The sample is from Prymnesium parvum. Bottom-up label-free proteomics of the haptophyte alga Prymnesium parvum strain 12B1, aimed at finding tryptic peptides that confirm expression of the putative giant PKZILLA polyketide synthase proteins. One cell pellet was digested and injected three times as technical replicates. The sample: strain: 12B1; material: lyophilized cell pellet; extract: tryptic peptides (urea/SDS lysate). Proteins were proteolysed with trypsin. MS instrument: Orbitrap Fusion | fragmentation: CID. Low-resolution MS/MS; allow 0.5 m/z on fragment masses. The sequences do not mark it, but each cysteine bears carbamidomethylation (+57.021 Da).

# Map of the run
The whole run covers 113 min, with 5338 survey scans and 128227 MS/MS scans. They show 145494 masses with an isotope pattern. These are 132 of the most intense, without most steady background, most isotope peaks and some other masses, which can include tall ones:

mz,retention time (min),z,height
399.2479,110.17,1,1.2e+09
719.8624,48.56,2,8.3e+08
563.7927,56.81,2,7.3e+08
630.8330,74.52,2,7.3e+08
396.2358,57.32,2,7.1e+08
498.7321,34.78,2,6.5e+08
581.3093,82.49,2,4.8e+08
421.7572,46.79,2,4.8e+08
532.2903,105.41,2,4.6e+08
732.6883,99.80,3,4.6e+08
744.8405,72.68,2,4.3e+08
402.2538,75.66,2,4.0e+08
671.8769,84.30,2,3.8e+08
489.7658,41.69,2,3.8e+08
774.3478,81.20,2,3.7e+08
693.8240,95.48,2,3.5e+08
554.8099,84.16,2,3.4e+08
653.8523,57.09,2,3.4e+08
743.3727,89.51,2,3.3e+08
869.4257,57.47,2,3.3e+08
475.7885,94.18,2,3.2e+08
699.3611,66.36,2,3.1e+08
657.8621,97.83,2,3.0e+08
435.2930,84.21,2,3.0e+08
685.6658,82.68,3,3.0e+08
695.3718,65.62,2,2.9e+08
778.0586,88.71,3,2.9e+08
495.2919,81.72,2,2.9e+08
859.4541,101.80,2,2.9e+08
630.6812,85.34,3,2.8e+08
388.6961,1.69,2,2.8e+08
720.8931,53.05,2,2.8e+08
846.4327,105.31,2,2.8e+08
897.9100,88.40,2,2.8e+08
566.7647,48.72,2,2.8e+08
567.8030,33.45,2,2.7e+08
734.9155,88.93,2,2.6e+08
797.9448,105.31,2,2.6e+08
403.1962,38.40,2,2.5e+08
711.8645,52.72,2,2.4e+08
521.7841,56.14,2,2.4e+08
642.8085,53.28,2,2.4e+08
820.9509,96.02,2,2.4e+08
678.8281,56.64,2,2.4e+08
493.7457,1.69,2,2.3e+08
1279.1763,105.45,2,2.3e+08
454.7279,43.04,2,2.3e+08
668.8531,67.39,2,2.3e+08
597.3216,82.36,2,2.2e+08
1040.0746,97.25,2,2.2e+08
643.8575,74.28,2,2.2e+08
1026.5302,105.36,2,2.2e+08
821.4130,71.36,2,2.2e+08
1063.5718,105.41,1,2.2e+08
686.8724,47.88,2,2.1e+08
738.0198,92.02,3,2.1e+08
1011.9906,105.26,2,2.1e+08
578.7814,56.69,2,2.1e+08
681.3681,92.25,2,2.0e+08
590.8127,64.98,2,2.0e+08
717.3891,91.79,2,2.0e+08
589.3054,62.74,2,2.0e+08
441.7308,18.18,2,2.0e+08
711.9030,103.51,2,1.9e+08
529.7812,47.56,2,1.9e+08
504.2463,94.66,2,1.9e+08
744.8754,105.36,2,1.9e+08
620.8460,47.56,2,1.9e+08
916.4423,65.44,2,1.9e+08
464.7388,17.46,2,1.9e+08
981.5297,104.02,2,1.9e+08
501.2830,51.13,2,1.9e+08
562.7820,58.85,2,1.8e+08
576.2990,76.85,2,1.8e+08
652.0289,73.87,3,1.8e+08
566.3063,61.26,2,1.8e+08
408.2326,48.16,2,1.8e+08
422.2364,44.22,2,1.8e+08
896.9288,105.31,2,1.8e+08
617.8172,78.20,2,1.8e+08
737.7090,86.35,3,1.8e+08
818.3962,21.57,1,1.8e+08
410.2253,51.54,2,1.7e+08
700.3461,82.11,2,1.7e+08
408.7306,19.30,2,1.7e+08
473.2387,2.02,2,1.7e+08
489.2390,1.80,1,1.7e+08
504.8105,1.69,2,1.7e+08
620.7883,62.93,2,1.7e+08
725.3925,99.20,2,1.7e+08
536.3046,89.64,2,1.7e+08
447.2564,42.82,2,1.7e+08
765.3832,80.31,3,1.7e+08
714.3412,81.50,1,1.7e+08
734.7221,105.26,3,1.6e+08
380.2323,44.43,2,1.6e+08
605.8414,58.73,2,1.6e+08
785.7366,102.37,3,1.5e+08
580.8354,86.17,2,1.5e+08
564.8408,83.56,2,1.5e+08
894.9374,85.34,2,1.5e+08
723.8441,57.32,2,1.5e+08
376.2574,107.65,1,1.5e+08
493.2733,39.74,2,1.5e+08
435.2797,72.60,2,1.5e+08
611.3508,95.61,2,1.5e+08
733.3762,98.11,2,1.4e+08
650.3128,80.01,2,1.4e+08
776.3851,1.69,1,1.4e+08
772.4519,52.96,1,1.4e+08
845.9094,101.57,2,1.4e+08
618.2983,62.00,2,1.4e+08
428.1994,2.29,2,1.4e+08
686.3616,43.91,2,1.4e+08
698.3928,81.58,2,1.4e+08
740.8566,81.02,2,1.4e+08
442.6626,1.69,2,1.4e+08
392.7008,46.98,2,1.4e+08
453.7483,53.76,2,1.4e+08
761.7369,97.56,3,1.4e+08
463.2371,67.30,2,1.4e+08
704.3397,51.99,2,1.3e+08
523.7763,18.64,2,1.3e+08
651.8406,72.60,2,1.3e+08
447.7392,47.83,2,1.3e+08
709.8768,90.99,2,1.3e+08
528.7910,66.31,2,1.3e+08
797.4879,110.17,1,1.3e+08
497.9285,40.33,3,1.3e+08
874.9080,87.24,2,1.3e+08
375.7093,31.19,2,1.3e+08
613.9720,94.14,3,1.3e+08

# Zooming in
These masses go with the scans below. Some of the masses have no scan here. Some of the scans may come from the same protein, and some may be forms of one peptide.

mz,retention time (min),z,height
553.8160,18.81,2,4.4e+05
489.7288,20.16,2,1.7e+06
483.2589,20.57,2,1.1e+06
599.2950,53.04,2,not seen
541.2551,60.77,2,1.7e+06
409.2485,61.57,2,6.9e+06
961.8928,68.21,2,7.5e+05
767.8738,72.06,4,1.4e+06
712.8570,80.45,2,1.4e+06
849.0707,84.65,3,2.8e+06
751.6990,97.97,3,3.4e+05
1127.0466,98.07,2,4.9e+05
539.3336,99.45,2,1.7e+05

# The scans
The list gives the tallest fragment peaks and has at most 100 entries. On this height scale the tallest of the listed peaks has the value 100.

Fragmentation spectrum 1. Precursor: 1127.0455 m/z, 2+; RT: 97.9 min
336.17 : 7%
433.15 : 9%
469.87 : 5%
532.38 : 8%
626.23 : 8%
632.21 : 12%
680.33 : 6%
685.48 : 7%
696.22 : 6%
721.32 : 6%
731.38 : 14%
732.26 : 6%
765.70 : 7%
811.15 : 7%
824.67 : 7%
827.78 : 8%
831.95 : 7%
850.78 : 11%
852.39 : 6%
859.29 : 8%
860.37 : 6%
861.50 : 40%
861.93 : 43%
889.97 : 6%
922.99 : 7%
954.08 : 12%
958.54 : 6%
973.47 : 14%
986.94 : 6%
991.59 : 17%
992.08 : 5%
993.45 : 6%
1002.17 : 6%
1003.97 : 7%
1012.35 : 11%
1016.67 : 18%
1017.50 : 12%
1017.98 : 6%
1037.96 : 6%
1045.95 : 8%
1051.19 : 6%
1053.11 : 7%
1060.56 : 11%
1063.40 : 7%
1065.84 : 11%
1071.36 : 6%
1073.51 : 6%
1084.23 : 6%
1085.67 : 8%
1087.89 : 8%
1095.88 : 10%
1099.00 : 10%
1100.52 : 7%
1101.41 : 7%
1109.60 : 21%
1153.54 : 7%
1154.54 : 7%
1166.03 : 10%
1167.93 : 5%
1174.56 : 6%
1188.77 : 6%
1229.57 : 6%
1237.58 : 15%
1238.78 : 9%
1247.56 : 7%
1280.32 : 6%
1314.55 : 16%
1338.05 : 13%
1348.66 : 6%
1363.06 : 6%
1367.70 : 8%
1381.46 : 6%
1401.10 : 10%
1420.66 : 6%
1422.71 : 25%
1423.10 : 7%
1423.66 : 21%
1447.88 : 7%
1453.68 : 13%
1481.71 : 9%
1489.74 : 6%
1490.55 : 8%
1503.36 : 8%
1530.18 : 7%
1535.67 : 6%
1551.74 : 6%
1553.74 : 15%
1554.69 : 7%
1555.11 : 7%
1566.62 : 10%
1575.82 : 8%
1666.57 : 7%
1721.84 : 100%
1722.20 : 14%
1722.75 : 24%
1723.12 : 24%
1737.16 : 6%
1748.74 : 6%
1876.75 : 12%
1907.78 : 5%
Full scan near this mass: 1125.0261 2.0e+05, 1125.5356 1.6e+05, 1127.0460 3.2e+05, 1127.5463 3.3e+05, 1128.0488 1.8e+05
Peak annotations: [(632.21, "y5+"), (731.38, "y6+"), (973.47, "y8+"), (1237.58, "y10+"), (1422.71, "y12+"), (1553.74, "y13+"), (1721.84, "y15+"), (861.50, "y15++"), (1003.97, "y18++"), (433.15, "b4+"), (532.38, "b5+"), (1348.66, "y11-NH3+"), (1535.67, "y13-H2O+"), (1100.52, "b11-NH3+"), (732.26, "y6+ 13C"), (1238.78, "y10+ 13C"), (1554.69, "y13+ 13C")]
Peptide call: VFEGVPAMGQTYNQVQSEIR
Match probability: 0.99
Source protein: J domain-containing protein (AB1Y20_012132, A0AB34IPQ1)

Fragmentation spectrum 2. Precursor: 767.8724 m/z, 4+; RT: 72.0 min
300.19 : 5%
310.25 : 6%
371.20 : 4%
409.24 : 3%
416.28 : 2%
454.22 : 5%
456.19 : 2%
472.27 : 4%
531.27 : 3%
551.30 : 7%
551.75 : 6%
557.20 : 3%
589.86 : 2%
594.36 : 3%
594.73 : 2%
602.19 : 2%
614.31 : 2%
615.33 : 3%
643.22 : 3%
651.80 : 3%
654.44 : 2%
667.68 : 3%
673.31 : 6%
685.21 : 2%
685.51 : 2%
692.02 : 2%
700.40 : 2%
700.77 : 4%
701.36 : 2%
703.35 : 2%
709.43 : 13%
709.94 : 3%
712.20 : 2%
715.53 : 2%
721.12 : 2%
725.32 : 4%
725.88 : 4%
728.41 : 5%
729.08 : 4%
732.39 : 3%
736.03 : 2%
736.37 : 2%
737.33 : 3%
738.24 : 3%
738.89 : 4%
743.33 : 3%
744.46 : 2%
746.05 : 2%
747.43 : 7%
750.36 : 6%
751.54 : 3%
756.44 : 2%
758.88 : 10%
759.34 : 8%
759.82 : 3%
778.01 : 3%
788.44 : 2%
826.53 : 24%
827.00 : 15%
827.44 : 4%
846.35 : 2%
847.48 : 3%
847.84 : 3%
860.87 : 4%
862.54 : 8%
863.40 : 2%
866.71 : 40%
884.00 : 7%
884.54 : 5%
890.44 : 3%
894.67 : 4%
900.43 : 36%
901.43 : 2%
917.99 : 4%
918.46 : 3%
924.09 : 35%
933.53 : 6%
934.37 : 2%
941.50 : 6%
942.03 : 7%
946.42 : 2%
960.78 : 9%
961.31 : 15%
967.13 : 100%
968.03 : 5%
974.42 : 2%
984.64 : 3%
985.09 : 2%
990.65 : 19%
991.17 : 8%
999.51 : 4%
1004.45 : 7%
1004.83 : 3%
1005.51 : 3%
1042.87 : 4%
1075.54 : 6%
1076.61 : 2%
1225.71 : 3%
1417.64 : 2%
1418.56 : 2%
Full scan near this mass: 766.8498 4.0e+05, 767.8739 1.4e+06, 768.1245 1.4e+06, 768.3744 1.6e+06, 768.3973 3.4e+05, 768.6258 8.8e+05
Peak annotations: [(826.53, "y14++"), (884.00, "y15++"), (941.50, "y16++"), (900.43, "y24+++"), (924.09, "y25+++"), (967.13, "y26+++"), (300.19, "b3+"), (371.20, "b4+"), (643.22, "b7+"), (1417.64, "b14+"), (709.43, "b14++"), (960.78, "y26-H2O+++"), (866.71, "y23+++ or b24+++"), (990.65, "y27+++ or y17-NH3++"), (1418.56, "b14+ 13C")]
Peptide call: VAEATGNVDKSDDDPVIQQHYANEALLR
Match probability: 0.98
Source protein: J domain-containing protein (AB1Y20_012132, A0AB34IPQ1)

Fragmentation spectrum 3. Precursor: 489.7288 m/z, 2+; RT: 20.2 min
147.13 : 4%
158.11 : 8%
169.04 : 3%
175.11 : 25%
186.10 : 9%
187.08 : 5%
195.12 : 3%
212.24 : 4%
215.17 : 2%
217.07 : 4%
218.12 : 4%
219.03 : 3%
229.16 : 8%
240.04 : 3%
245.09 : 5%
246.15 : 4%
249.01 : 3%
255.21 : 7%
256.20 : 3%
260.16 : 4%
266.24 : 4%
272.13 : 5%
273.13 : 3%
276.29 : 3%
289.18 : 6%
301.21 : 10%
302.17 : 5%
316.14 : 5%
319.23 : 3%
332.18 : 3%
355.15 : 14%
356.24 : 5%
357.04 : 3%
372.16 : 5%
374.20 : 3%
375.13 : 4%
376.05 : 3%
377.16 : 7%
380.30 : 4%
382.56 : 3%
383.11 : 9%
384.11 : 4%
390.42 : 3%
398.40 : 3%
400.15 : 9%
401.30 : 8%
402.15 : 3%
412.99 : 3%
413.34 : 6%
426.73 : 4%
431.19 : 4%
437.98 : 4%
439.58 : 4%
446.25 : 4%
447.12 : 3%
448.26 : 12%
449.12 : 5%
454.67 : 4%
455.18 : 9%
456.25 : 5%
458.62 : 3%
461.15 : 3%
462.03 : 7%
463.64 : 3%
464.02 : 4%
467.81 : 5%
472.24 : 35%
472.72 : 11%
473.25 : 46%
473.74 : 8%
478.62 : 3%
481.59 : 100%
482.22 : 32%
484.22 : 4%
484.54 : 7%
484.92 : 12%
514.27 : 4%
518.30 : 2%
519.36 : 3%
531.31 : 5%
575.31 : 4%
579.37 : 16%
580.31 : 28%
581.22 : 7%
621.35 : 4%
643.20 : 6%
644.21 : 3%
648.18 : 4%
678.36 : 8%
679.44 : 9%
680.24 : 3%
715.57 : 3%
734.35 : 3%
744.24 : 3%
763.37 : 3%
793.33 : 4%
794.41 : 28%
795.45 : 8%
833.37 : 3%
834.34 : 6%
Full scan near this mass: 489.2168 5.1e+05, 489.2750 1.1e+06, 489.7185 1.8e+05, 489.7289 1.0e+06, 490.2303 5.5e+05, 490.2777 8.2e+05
Peak annotations: [(147.13, "y1+"), (319.23, "y3+"), (448.26, "y4+"), (579.37, "y5+"), (678.36, "y6+"), (186.10, "b2+"), (400.15, "b4+"), (531.31, "b5+"), (431.19, "y4-NH3+"), (169.04, "b2-NH3+"), (383.11, "b4-NH3+"), (158.11, "a2+"), (301.21, "b3+ or y3-H2O+"), (481.59, "p-NH3++"), (449.12, "y4+ 13C")]
Peptide call: ANDVMETAK
Match probability: 0.99
Source protein: J domain-containing protein (AB1Y20_012132, A0AB34IPQ1)

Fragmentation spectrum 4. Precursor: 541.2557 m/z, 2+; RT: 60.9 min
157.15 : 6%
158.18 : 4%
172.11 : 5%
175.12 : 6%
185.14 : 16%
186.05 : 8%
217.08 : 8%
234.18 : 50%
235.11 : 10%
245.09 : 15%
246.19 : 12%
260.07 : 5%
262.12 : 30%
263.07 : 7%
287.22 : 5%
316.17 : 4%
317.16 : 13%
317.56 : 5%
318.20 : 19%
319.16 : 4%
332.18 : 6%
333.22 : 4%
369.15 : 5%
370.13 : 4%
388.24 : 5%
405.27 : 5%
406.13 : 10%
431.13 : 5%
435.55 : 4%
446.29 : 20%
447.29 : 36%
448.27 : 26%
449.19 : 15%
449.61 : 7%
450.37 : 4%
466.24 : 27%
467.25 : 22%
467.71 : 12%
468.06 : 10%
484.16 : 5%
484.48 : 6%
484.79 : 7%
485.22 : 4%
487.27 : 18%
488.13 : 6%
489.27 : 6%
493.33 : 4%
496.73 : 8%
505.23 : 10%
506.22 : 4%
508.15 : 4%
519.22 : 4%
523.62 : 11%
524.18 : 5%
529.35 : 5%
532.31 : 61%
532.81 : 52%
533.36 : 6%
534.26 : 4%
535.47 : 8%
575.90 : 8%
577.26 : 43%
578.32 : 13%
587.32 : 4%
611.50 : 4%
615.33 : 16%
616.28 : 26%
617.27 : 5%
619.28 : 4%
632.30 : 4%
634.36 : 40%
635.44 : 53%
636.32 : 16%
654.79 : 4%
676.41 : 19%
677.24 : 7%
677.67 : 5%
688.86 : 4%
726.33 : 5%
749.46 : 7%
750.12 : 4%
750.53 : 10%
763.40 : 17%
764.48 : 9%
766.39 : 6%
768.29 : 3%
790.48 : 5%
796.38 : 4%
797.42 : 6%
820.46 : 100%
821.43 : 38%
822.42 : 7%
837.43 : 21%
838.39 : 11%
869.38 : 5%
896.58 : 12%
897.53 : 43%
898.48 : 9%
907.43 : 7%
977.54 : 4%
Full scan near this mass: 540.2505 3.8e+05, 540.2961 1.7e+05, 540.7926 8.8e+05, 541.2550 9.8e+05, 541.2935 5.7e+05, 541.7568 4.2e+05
Peak annotations: [(175.12, "y1+"), (246.19, "y2+"), (317.16, "y3+"), (446.29, "y4+"), (577.26, "y5+"), (676.41, "y6+"), (763.40, "y7+"), (820.46, "y8+"), (262.12, "b2+"), (406.13, "b4+"), (505.23, "b5+"), (636.32, "b6+"), (907.43, "b9+"), (157.15, "y1-H2O+"), (245.09, "b2-NH3+"), (388.24, "b4-H2O+"), (487.27, "b5-H2O+"), (619.28, "b6-NH3+"), (234.18, "a2+"), (532.31, "p-H2O++"), (488.13, "b5-H2O+ 13C"), (506.22, "b5+ 13C"), (578.32, "y5+ 13C"), (677.24, "y6+ 13C"), (764.48, "y7+ 13C"), (821.43, "y8+ 13C")]
Peptide call: NFGSVMEAAR
Match probability: 0.99
Source protein: J domain-containing protein (AB1Y20_012132, A0AB34IPQ1)

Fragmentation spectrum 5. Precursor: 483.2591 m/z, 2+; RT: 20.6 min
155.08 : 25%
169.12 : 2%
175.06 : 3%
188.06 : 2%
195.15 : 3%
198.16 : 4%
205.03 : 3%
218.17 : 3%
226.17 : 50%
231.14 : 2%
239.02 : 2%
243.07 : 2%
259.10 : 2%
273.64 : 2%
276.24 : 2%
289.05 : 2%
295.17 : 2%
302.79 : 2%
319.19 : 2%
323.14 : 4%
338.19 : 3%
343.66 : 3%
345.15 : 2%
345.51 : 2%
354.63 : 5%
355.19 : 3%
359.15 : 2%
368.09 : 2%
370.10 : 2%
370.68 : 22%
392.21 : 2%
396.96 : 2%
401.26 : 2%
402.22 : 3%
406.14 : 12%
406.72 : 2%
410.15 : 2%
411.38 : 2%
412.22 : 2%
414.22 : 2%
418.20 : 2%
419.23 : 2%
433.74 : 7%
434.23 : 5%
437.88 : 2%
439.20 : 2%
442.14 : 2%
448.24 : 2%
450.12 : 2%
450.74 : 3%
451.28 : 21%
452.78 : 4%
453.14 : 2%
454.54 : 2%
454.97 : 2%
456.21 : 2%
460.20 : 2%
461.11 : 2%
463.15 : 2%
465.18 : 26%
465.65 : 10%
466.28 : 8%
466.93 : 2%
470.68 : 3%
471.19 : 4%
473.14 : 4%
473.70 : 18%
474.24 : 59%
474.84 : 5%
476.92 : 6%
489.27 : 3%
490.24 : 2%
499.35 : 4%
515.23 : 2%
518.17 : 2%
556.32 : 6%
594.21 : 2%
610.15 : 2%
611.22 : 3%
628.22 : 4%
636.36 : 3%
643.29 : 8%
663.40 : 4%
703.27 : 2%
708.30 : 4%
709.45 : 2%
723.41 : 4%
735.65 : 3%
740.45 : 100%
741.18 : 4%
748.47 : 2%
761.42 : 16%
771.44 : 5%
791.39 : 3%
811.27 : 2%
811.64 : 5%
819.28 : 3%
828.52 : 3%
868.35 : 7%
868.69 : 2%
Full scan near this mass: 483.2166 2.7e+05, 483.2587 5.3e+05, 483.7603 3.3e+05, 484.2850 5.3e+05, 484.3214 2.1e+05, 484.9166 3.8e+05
Peak annotations: [(175.06, "y1+"), (402.22, "y3+"), (499.35, "y4+"), (556.32, "y5+"), (643.29, "y6+"), (740.45, "y7+"), (370.68, "y7++"), (406.14, "y8++"), (155.08, "b2+"), (226.17, "b3+"), (323.14, "b4+"), (663.40, "b8+"), (791.39, "b9+"), (723.41, "y7-NH3+"), (198.16, "a3+"), (474.24, "p-H2O++")]
Peptide call: PGAPSGPVQR
Match probability: 0.99
Source protein: PX domain-containing protein (AB1Y20_023357, A0AB34JDM4)

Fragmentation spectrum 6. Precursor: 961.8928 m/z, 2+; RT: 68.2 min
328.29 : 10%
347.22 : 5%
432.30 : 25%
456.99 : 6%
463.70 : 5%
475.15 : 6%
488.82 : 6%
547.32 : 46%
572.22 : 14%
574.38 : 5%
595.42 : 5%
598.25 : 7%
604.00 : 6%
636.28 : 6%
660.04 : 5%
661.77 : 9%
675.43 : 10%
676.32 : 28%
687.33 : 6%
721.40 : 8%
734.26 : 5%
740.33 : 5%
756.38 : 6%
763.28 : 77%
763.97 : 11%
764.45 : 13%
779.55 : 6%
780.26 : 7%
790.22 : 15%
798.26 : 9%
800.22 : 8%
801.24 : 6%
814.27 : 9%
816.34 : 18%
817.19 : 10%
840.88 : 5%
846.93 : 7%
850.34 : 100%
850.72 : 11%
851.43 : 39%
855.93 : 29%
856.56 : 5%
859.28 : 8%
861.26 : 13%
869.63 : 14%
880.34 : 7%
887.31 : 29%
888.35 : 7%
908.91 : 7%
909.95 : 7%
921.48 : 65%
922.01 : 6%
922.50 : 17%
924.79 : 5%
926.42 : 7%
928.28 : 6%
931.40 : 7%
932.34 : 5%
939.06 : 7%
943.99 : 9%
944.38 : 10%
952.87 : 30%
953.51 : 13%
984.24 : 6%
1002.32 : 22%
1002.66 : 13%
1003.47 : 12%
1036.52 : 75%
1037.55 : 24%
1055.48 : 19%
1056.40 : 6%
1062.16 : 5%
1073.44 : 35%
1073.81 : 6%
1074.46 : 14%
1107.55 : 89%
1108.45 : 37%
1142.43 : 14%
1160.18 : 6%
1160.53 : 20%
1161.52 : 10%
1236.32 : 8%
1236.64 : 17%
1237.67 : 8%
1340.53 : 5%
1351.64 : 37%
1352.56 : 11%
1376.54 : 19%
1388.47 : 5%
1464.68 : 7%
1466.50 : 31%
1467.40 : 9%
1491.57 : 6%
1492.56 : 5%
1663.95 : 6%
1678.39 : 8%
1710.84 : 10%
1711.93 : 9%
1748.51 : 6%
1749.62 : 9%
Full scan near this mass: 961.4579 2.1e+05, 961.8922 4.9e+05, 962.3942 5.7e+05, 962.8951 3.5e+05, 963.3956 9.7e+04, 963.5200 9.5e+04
Peak annotations: [(432.30, "y3+"), (547.32, "y4+"), (676.32, "y5+"), (763.28, "y6+"), (850.34, "y7+"), (921.48, "y8+"), (1036.52, "y9+"), (1107.55, "y10+"), (1236.64, "y11+"), (1351.64, "y12+"), (1466.50, "y13+"), (1710.84, "y15+"), (855.93, "y15++"), (328.29, "b3+"), (572.22, "b5+"), (687.33, "b6+"), (816.34, "b7+"), (887.31, "b8+"), (1002.32, "b9+"), (1073.44, "b10+"), (1160.53, "b11+"), (1376.54, "b13+"), (1491.57, "b14+"), (1748.51, "b16+"), (984.24, "b9-H2O+"), (1055.48, "b10-H2O+"), (1142.43, "b11-H2O+"), (798.26, "b7-H2O+ or y14++"), (952.87, "p-H2O++"), (817.19, "b7+ 13C"), (888.35, "b8+ 13C"), (1037.55, "y9+ 13C"), (1056.40, "b10-H2O+ 13C"), (1108.45, "y10+ 13C"), (1161.52, "b11+ 13C"), (1237.67, "y11+ 13C"), (1352.56, "y12+ 13C"), (1467.40, "y13+ 13C"), (1492.56, "b14+ 13C"), (1711.93, "y15+ 13C")]
Peptide call: LVDEDDEADASSEDWAR
Match probability: 0.99
Source protein: PX domain-containing protein (AB1Y20_023357, A0AB34JDM4)

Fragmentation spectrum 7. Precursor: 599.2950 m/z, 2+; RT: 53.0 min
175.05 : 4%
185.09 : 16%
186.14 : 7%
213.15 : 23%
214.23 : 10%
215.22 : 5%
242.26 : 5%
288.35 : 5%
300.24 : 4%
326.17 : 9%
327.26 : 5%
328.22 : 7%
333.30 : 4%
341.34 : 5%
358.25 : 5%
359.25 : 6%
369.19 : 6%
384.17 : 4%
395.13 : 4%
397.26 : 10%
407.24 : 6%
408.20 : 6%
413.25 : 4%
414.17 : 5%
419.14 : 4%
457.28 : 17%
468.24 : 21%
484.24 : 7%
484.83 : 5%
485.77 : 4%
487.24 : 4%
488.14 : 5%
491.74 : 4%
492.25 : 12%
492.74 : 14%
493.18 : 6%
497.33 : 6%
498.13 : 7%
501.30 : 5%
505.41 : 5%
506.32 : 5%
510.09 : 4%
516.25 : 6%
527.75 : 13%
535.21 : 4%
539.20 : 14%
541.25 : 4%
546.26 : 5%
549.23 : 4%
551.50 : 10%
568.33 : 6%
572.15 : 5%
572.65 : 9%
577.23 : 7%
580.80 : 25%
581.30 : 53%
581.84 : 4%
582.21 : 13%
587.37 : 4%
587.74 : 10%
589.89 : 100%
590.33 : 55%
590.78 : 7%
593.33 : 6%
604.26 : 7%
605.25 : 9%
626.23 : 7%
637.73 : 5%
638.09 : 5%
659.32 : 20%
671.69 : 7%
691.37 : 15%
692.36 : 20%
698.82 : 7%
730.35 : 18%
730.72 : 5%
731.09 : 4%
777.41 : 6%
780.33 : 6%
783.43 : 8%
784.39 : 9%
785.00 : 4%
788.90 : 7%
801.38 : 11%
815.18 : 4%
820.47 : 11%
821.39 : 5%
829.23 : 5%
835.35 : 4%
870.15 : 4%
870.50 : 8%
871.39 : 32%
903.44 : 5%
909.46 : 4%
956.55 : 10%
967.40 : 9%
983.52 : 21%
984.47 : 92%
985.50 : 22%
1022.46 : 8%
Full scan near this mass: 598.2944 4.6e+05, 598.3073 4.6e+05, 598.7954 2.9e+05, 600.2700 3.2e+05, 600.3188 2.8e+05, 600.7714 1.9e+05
Peak annotations: [(175.05, "y1+"), (457.28, "y4+"), (659.32, "y6+"), (730.35, "y7+"), (801.38, "y8+"), (985.50, "y10+"), (213.15, "b2+"), (397.26, "b4+"), (468.24, "b5+"), (539.20, "b6+"), (626.23, "b7+"), (909.46, "b10+"), (784.39, "y8-NH3+"), (820.47, "b9-H2O+"), (185.09, "a2+"), (369.19, "a4+"), (589.89, "p-H2O++")]
Peptide call: [Gln->pyro-Glu]-QTALAASDPANR
Match probability: 0.99
Source protein: J domain-containing protein (AB1Y20_012132, A0AB34IPQ1)

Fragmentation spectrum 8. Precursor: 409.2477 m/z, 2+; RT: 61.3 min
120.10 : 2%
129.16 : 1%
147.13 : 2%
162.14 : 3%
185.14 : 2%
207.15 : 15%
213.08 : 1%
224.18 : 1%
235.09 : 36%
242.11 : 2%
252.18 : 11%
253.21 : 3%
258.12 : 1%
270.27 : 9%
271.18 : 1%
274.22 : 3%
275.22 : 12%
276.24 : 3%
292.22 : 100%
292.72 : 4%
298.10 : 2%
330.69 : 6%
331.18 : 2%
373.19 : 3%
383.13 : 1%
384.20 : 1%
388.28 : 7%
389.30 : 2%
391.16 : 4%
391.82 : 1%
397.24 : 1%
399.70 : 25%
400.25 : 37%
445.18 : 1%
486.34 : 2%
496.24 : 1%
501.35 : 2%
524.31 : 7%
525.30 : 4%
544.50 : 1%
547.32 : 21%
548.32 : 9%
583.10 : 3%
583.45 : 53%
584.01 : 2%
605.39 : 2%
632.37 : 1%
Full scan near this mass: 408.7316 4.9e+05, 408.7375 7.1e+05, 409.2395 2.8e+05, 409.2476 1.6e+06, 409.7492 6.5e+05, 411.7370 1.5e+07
Peak annotations: [(274.22, "y2+"), (373.19, "y3+"), (583.45, "y5+"), (292.22, "y5++"), (235.09, "b2+"), (207.15, "a2+"), (400.25, "p-H2O++")]
Peptide call: FSPLVVR
Match probability: 0.95
Source protein: Uncharacterized protein (AB1Y20_002318, A0AB34JBE3)

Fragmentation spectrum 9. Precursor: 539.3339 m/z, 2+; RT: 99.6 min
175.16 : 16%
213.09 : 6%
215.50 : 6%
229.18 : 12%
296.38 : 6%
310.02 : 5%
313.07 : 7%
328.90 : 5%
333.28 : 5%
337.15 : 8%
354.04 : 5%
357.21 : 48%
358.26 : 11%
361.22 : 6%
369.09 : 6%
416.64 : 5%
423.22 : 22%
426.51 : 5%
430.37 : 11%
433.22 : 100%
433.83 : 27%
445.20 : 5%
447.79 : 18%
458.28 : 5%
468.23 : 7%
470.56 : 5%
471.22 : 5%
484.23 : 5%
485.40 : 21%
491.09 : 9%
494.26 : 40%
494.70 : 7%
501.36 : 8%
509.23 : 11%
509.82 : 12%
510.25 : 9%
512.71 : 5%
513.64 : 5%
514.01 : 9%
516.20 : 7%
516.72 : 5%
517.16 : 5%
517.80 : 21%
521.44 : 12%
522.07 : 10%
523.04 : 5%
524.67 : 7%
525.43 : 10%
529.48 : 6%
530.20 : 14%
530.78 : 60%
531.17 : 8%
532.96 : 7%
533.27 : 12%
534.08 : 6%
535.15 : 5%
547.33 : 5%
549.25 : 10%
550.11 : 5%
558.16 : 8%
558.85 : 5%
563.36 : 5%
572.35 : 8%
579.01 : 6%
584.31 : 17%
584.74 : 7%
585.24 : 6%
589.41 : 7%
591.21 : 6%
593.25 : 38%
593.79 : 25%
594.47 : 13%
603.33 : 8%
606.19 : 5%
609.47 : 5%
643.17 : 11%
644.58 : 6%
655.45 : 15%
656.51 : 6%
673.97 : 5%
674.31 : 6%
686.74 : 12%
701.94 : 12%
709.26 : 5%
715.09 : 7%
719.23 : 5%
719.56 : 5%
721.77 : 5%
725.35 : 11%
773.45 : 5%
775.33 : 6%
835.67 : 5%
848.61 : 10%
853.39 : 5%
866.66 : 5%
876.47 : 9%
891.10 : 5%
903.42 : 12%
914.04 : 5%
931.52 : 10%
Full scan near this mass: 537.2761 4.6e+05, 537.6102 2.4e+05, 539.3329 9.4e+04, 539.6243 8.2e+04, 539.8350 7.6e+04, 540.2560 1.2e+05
Peak annotations: [(357.21, "y3+"), (485.40, "y4+"), (584.31, "y5+"), (655.45, "y6+"), (433.22, "y8++"), (213.09, "b2+"), (310.02, "b3+"), (423.22, "b4+"), (494.26, "b5+"), (593.25, "b6+"), (931.52, "b9+"), (530.78, "p-H2O++"), (358.26, "y3+ 13C"), (656.51, "y6+ 13C")]
Peptide call: [Formyl]-LAPIAVQPLK
Match probability: 0.90
Source protein: Uncharacterized protein (AB1Y20_002318, A0AB34JBE3)

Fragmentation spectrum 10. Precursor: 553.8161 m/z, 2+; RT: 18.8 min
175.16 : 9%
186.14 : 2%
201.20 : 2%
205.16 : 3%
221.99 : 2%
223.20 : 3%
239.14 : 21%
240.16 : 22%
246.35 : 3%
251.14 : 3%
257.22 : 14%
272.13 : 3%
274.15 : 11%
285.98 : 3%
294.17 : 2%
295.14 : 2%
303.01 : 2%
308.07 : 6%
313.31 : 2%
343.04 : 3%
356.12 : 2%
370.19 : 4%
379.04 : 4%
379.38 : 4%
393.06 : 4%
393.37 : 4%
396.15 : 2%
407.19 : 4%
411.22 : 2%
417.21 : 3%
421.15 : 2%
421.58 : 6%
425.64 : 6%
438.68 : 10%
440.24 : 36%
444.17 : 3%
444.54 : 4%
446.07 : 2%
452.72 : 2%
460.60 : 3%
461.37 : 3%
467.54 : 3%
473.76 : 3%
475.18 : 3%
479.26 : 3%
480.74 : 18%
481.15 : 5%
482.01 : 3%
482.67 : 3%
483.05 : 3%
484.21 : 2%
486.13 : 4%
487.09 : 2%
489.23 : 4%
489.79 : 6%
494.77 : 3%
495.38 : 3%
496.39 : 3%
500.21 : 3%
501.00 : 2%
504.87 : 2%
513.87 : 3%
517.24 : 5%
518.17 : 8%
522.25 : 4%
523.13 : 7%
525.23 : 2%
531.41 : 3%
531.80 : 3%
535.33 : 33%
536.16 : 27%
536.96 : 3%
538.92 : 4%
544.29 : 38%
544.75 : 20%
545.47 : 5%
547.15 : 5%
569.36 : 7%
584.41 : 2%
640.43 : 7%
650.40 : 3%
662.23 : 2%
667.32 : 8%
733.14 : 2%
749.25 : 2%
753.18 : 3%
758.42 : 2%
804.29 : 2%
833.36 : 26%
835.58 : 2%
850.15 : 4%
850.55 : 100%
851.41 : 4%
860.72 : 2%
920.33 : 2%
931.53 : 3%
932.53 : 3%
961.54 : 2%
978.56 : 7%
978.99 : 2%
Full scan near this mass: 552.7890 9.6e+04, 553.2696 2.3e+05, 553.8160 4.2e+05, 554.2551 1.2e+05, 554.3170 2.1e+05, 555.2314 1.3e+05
Peak annotations: [(175.16, "y1+"), (272.13, "y2+"), (440.24, "y4+"), (569.36, "y5+"), (640.43, "y6+"), (850.55, "y8+"), (978.56, "y9+"), (257.22, "b2+"), (667.32, "b6+"), (835.58, "b8+"), (932.53, "b9+"), (961.54, "y9-NH3+"), (480.74, "y9-H2O++"), (239.14, "b2-H2O+"), (240.16, "b2-NH3+"), (650.40, "b6-NH3+"), (544.75, "p-H2O++"), (851.41, "y8+ 13C")]
Peptide call: KQPLAEPAPR
Match probability: 0.99
Source protein: J domain-containing protein (AB1Y20_012132, A0AB34IPQ1)

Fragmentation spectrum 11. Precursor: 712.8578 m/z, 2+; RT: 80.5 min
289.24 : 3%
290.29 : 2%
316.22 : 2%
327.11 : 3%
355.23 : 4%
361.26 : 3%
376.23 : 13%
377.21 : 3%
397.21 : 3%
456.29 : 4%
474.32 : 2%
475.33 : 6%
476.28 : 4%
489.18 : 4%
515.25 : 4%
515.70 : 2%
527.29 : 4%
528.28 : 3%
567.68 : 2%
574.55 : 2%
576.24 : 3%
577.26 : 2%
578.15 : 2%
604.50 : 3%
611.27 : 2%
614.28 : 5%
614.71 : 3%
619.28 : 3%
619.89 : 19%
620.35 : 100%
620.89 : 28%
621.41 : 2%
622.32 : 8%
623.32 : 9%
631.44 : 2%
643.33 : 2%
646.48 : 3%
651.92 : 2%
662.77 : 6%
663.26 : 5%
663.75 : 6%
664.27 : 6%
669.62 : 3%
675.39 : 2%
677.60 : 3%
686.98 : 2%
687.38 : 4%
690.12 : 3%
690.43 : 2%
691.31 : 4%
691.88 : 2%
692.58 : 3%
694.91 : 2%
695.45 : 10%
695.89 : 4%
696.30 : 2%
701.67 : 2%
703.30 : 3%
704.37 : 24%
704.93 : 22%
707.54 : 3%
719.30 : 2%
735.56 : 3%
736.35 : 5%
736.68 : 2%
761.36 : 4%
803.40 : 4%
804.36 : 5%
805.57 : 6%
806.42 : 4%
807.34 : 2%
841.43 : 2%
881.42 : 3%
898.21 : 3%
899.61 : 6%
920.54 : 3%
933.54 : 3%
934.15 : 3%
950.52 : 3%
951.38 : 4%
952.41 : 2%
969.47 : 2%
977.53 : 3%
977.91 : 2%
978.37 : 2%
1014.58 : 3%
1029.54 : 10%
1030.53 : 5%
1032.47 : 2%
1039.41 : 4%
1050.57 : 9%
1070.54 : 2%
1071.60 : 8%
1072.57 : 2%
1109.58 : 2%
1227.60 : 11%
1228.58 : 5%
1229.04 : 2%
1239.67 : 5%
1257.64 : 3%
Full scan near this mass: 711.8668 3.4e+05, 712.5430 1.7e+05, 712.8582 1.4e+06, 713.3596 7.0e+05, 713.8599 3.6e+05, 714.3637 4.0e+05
Peak annotations: [(289.24, "y2+"), (376.23, "y3+"), (475.33, "y4+"), (622.32, "y5+"), (735.56, "y6+"), (1070.54, "y9+"), (619.89, "y11++"), (355.23, "b4+"), (527.29, "b6+"), (690.43, "b7+"), (803.40, "b8+"), (950.52, "b9+"), (377.21, "y3+ 13C")]
Peptide call: VSPAGDYLFVSNR
Match probability: 0.99
Source protein: 6-phosphogluconolactonase (AB1Y20_002024, A0AB34J895)

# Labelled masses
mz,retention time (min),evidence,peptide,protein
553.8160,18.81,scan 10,KQPLAEPAPR,J domain-containing protein (A0AB34IPQ1)
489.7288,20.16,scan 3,ANDVMETAK,J domain-containing protein (A0AB34IPQ1)
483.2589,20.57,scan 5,PGAPSGPVQR,PX domain-containing protein (A0AB34JDM4)
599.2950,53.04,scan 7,[Gln->pyro-Glu]-QTALAASDPANR,J domain-containing protein (A0AB34IPQ1)
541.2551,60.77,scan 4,NFGSVMEAAR,J domain-containing protein (A0AB34IPQ1)
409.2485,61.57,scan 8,FSPLVVR,Uncharacterized protein (A0AB34JBE3)
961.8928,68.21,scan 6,LVDEDDEADASSEDWAR,PX domain-containing protein (A0AB34JDM4)
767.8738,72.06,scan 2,VAEATGNVDKSDDDPVIQQHYANEALLR,J domain-containing protein (A0AB34IPQ1)
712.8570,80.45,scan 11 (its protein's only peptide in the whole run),VSPAGDYLFVSNR,6-phosphogluconolactonase (A0AB34J895) (rests on one peptide)
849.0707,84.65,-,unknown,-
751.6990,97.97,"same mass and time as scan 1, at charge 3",VFEGVPAMGQTYNQVQSEIR,J domain-containing protein (A0AB34IPQ1)
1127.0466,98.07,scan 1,VFEGVPAMGQTYNQVQSEIR,J domain-containing protein (A0AB34IPQ1)
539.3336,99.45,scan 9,[Formyl]-LAPIAVQPLK,Uncharacterized protein (A0AB34JBE3)

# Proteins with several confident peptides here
- Scans 1, 2, 3, 4, 7 and 10: 6 peptides of J domain-containing protein (AB1Y20_012132, A0AB34IPQ1). These scans cover residues 3-12, 15-23, 29-56, 156-167 and 235-264 of its 627 residues.
- Scans 5 and 6: 2 peptides of PX domain-containing protein (AB1Y20_023357, A0AB34JDM4). These scans cover residues 2-11 and 336-352 of its 499 residues.
- Scans 8 and 9: 2 peptides of Uncharacterized protein (AB1Y20_002318, A0AB34JBE3). These scans cover residues 80-89 and 121-127 of its 224 residues.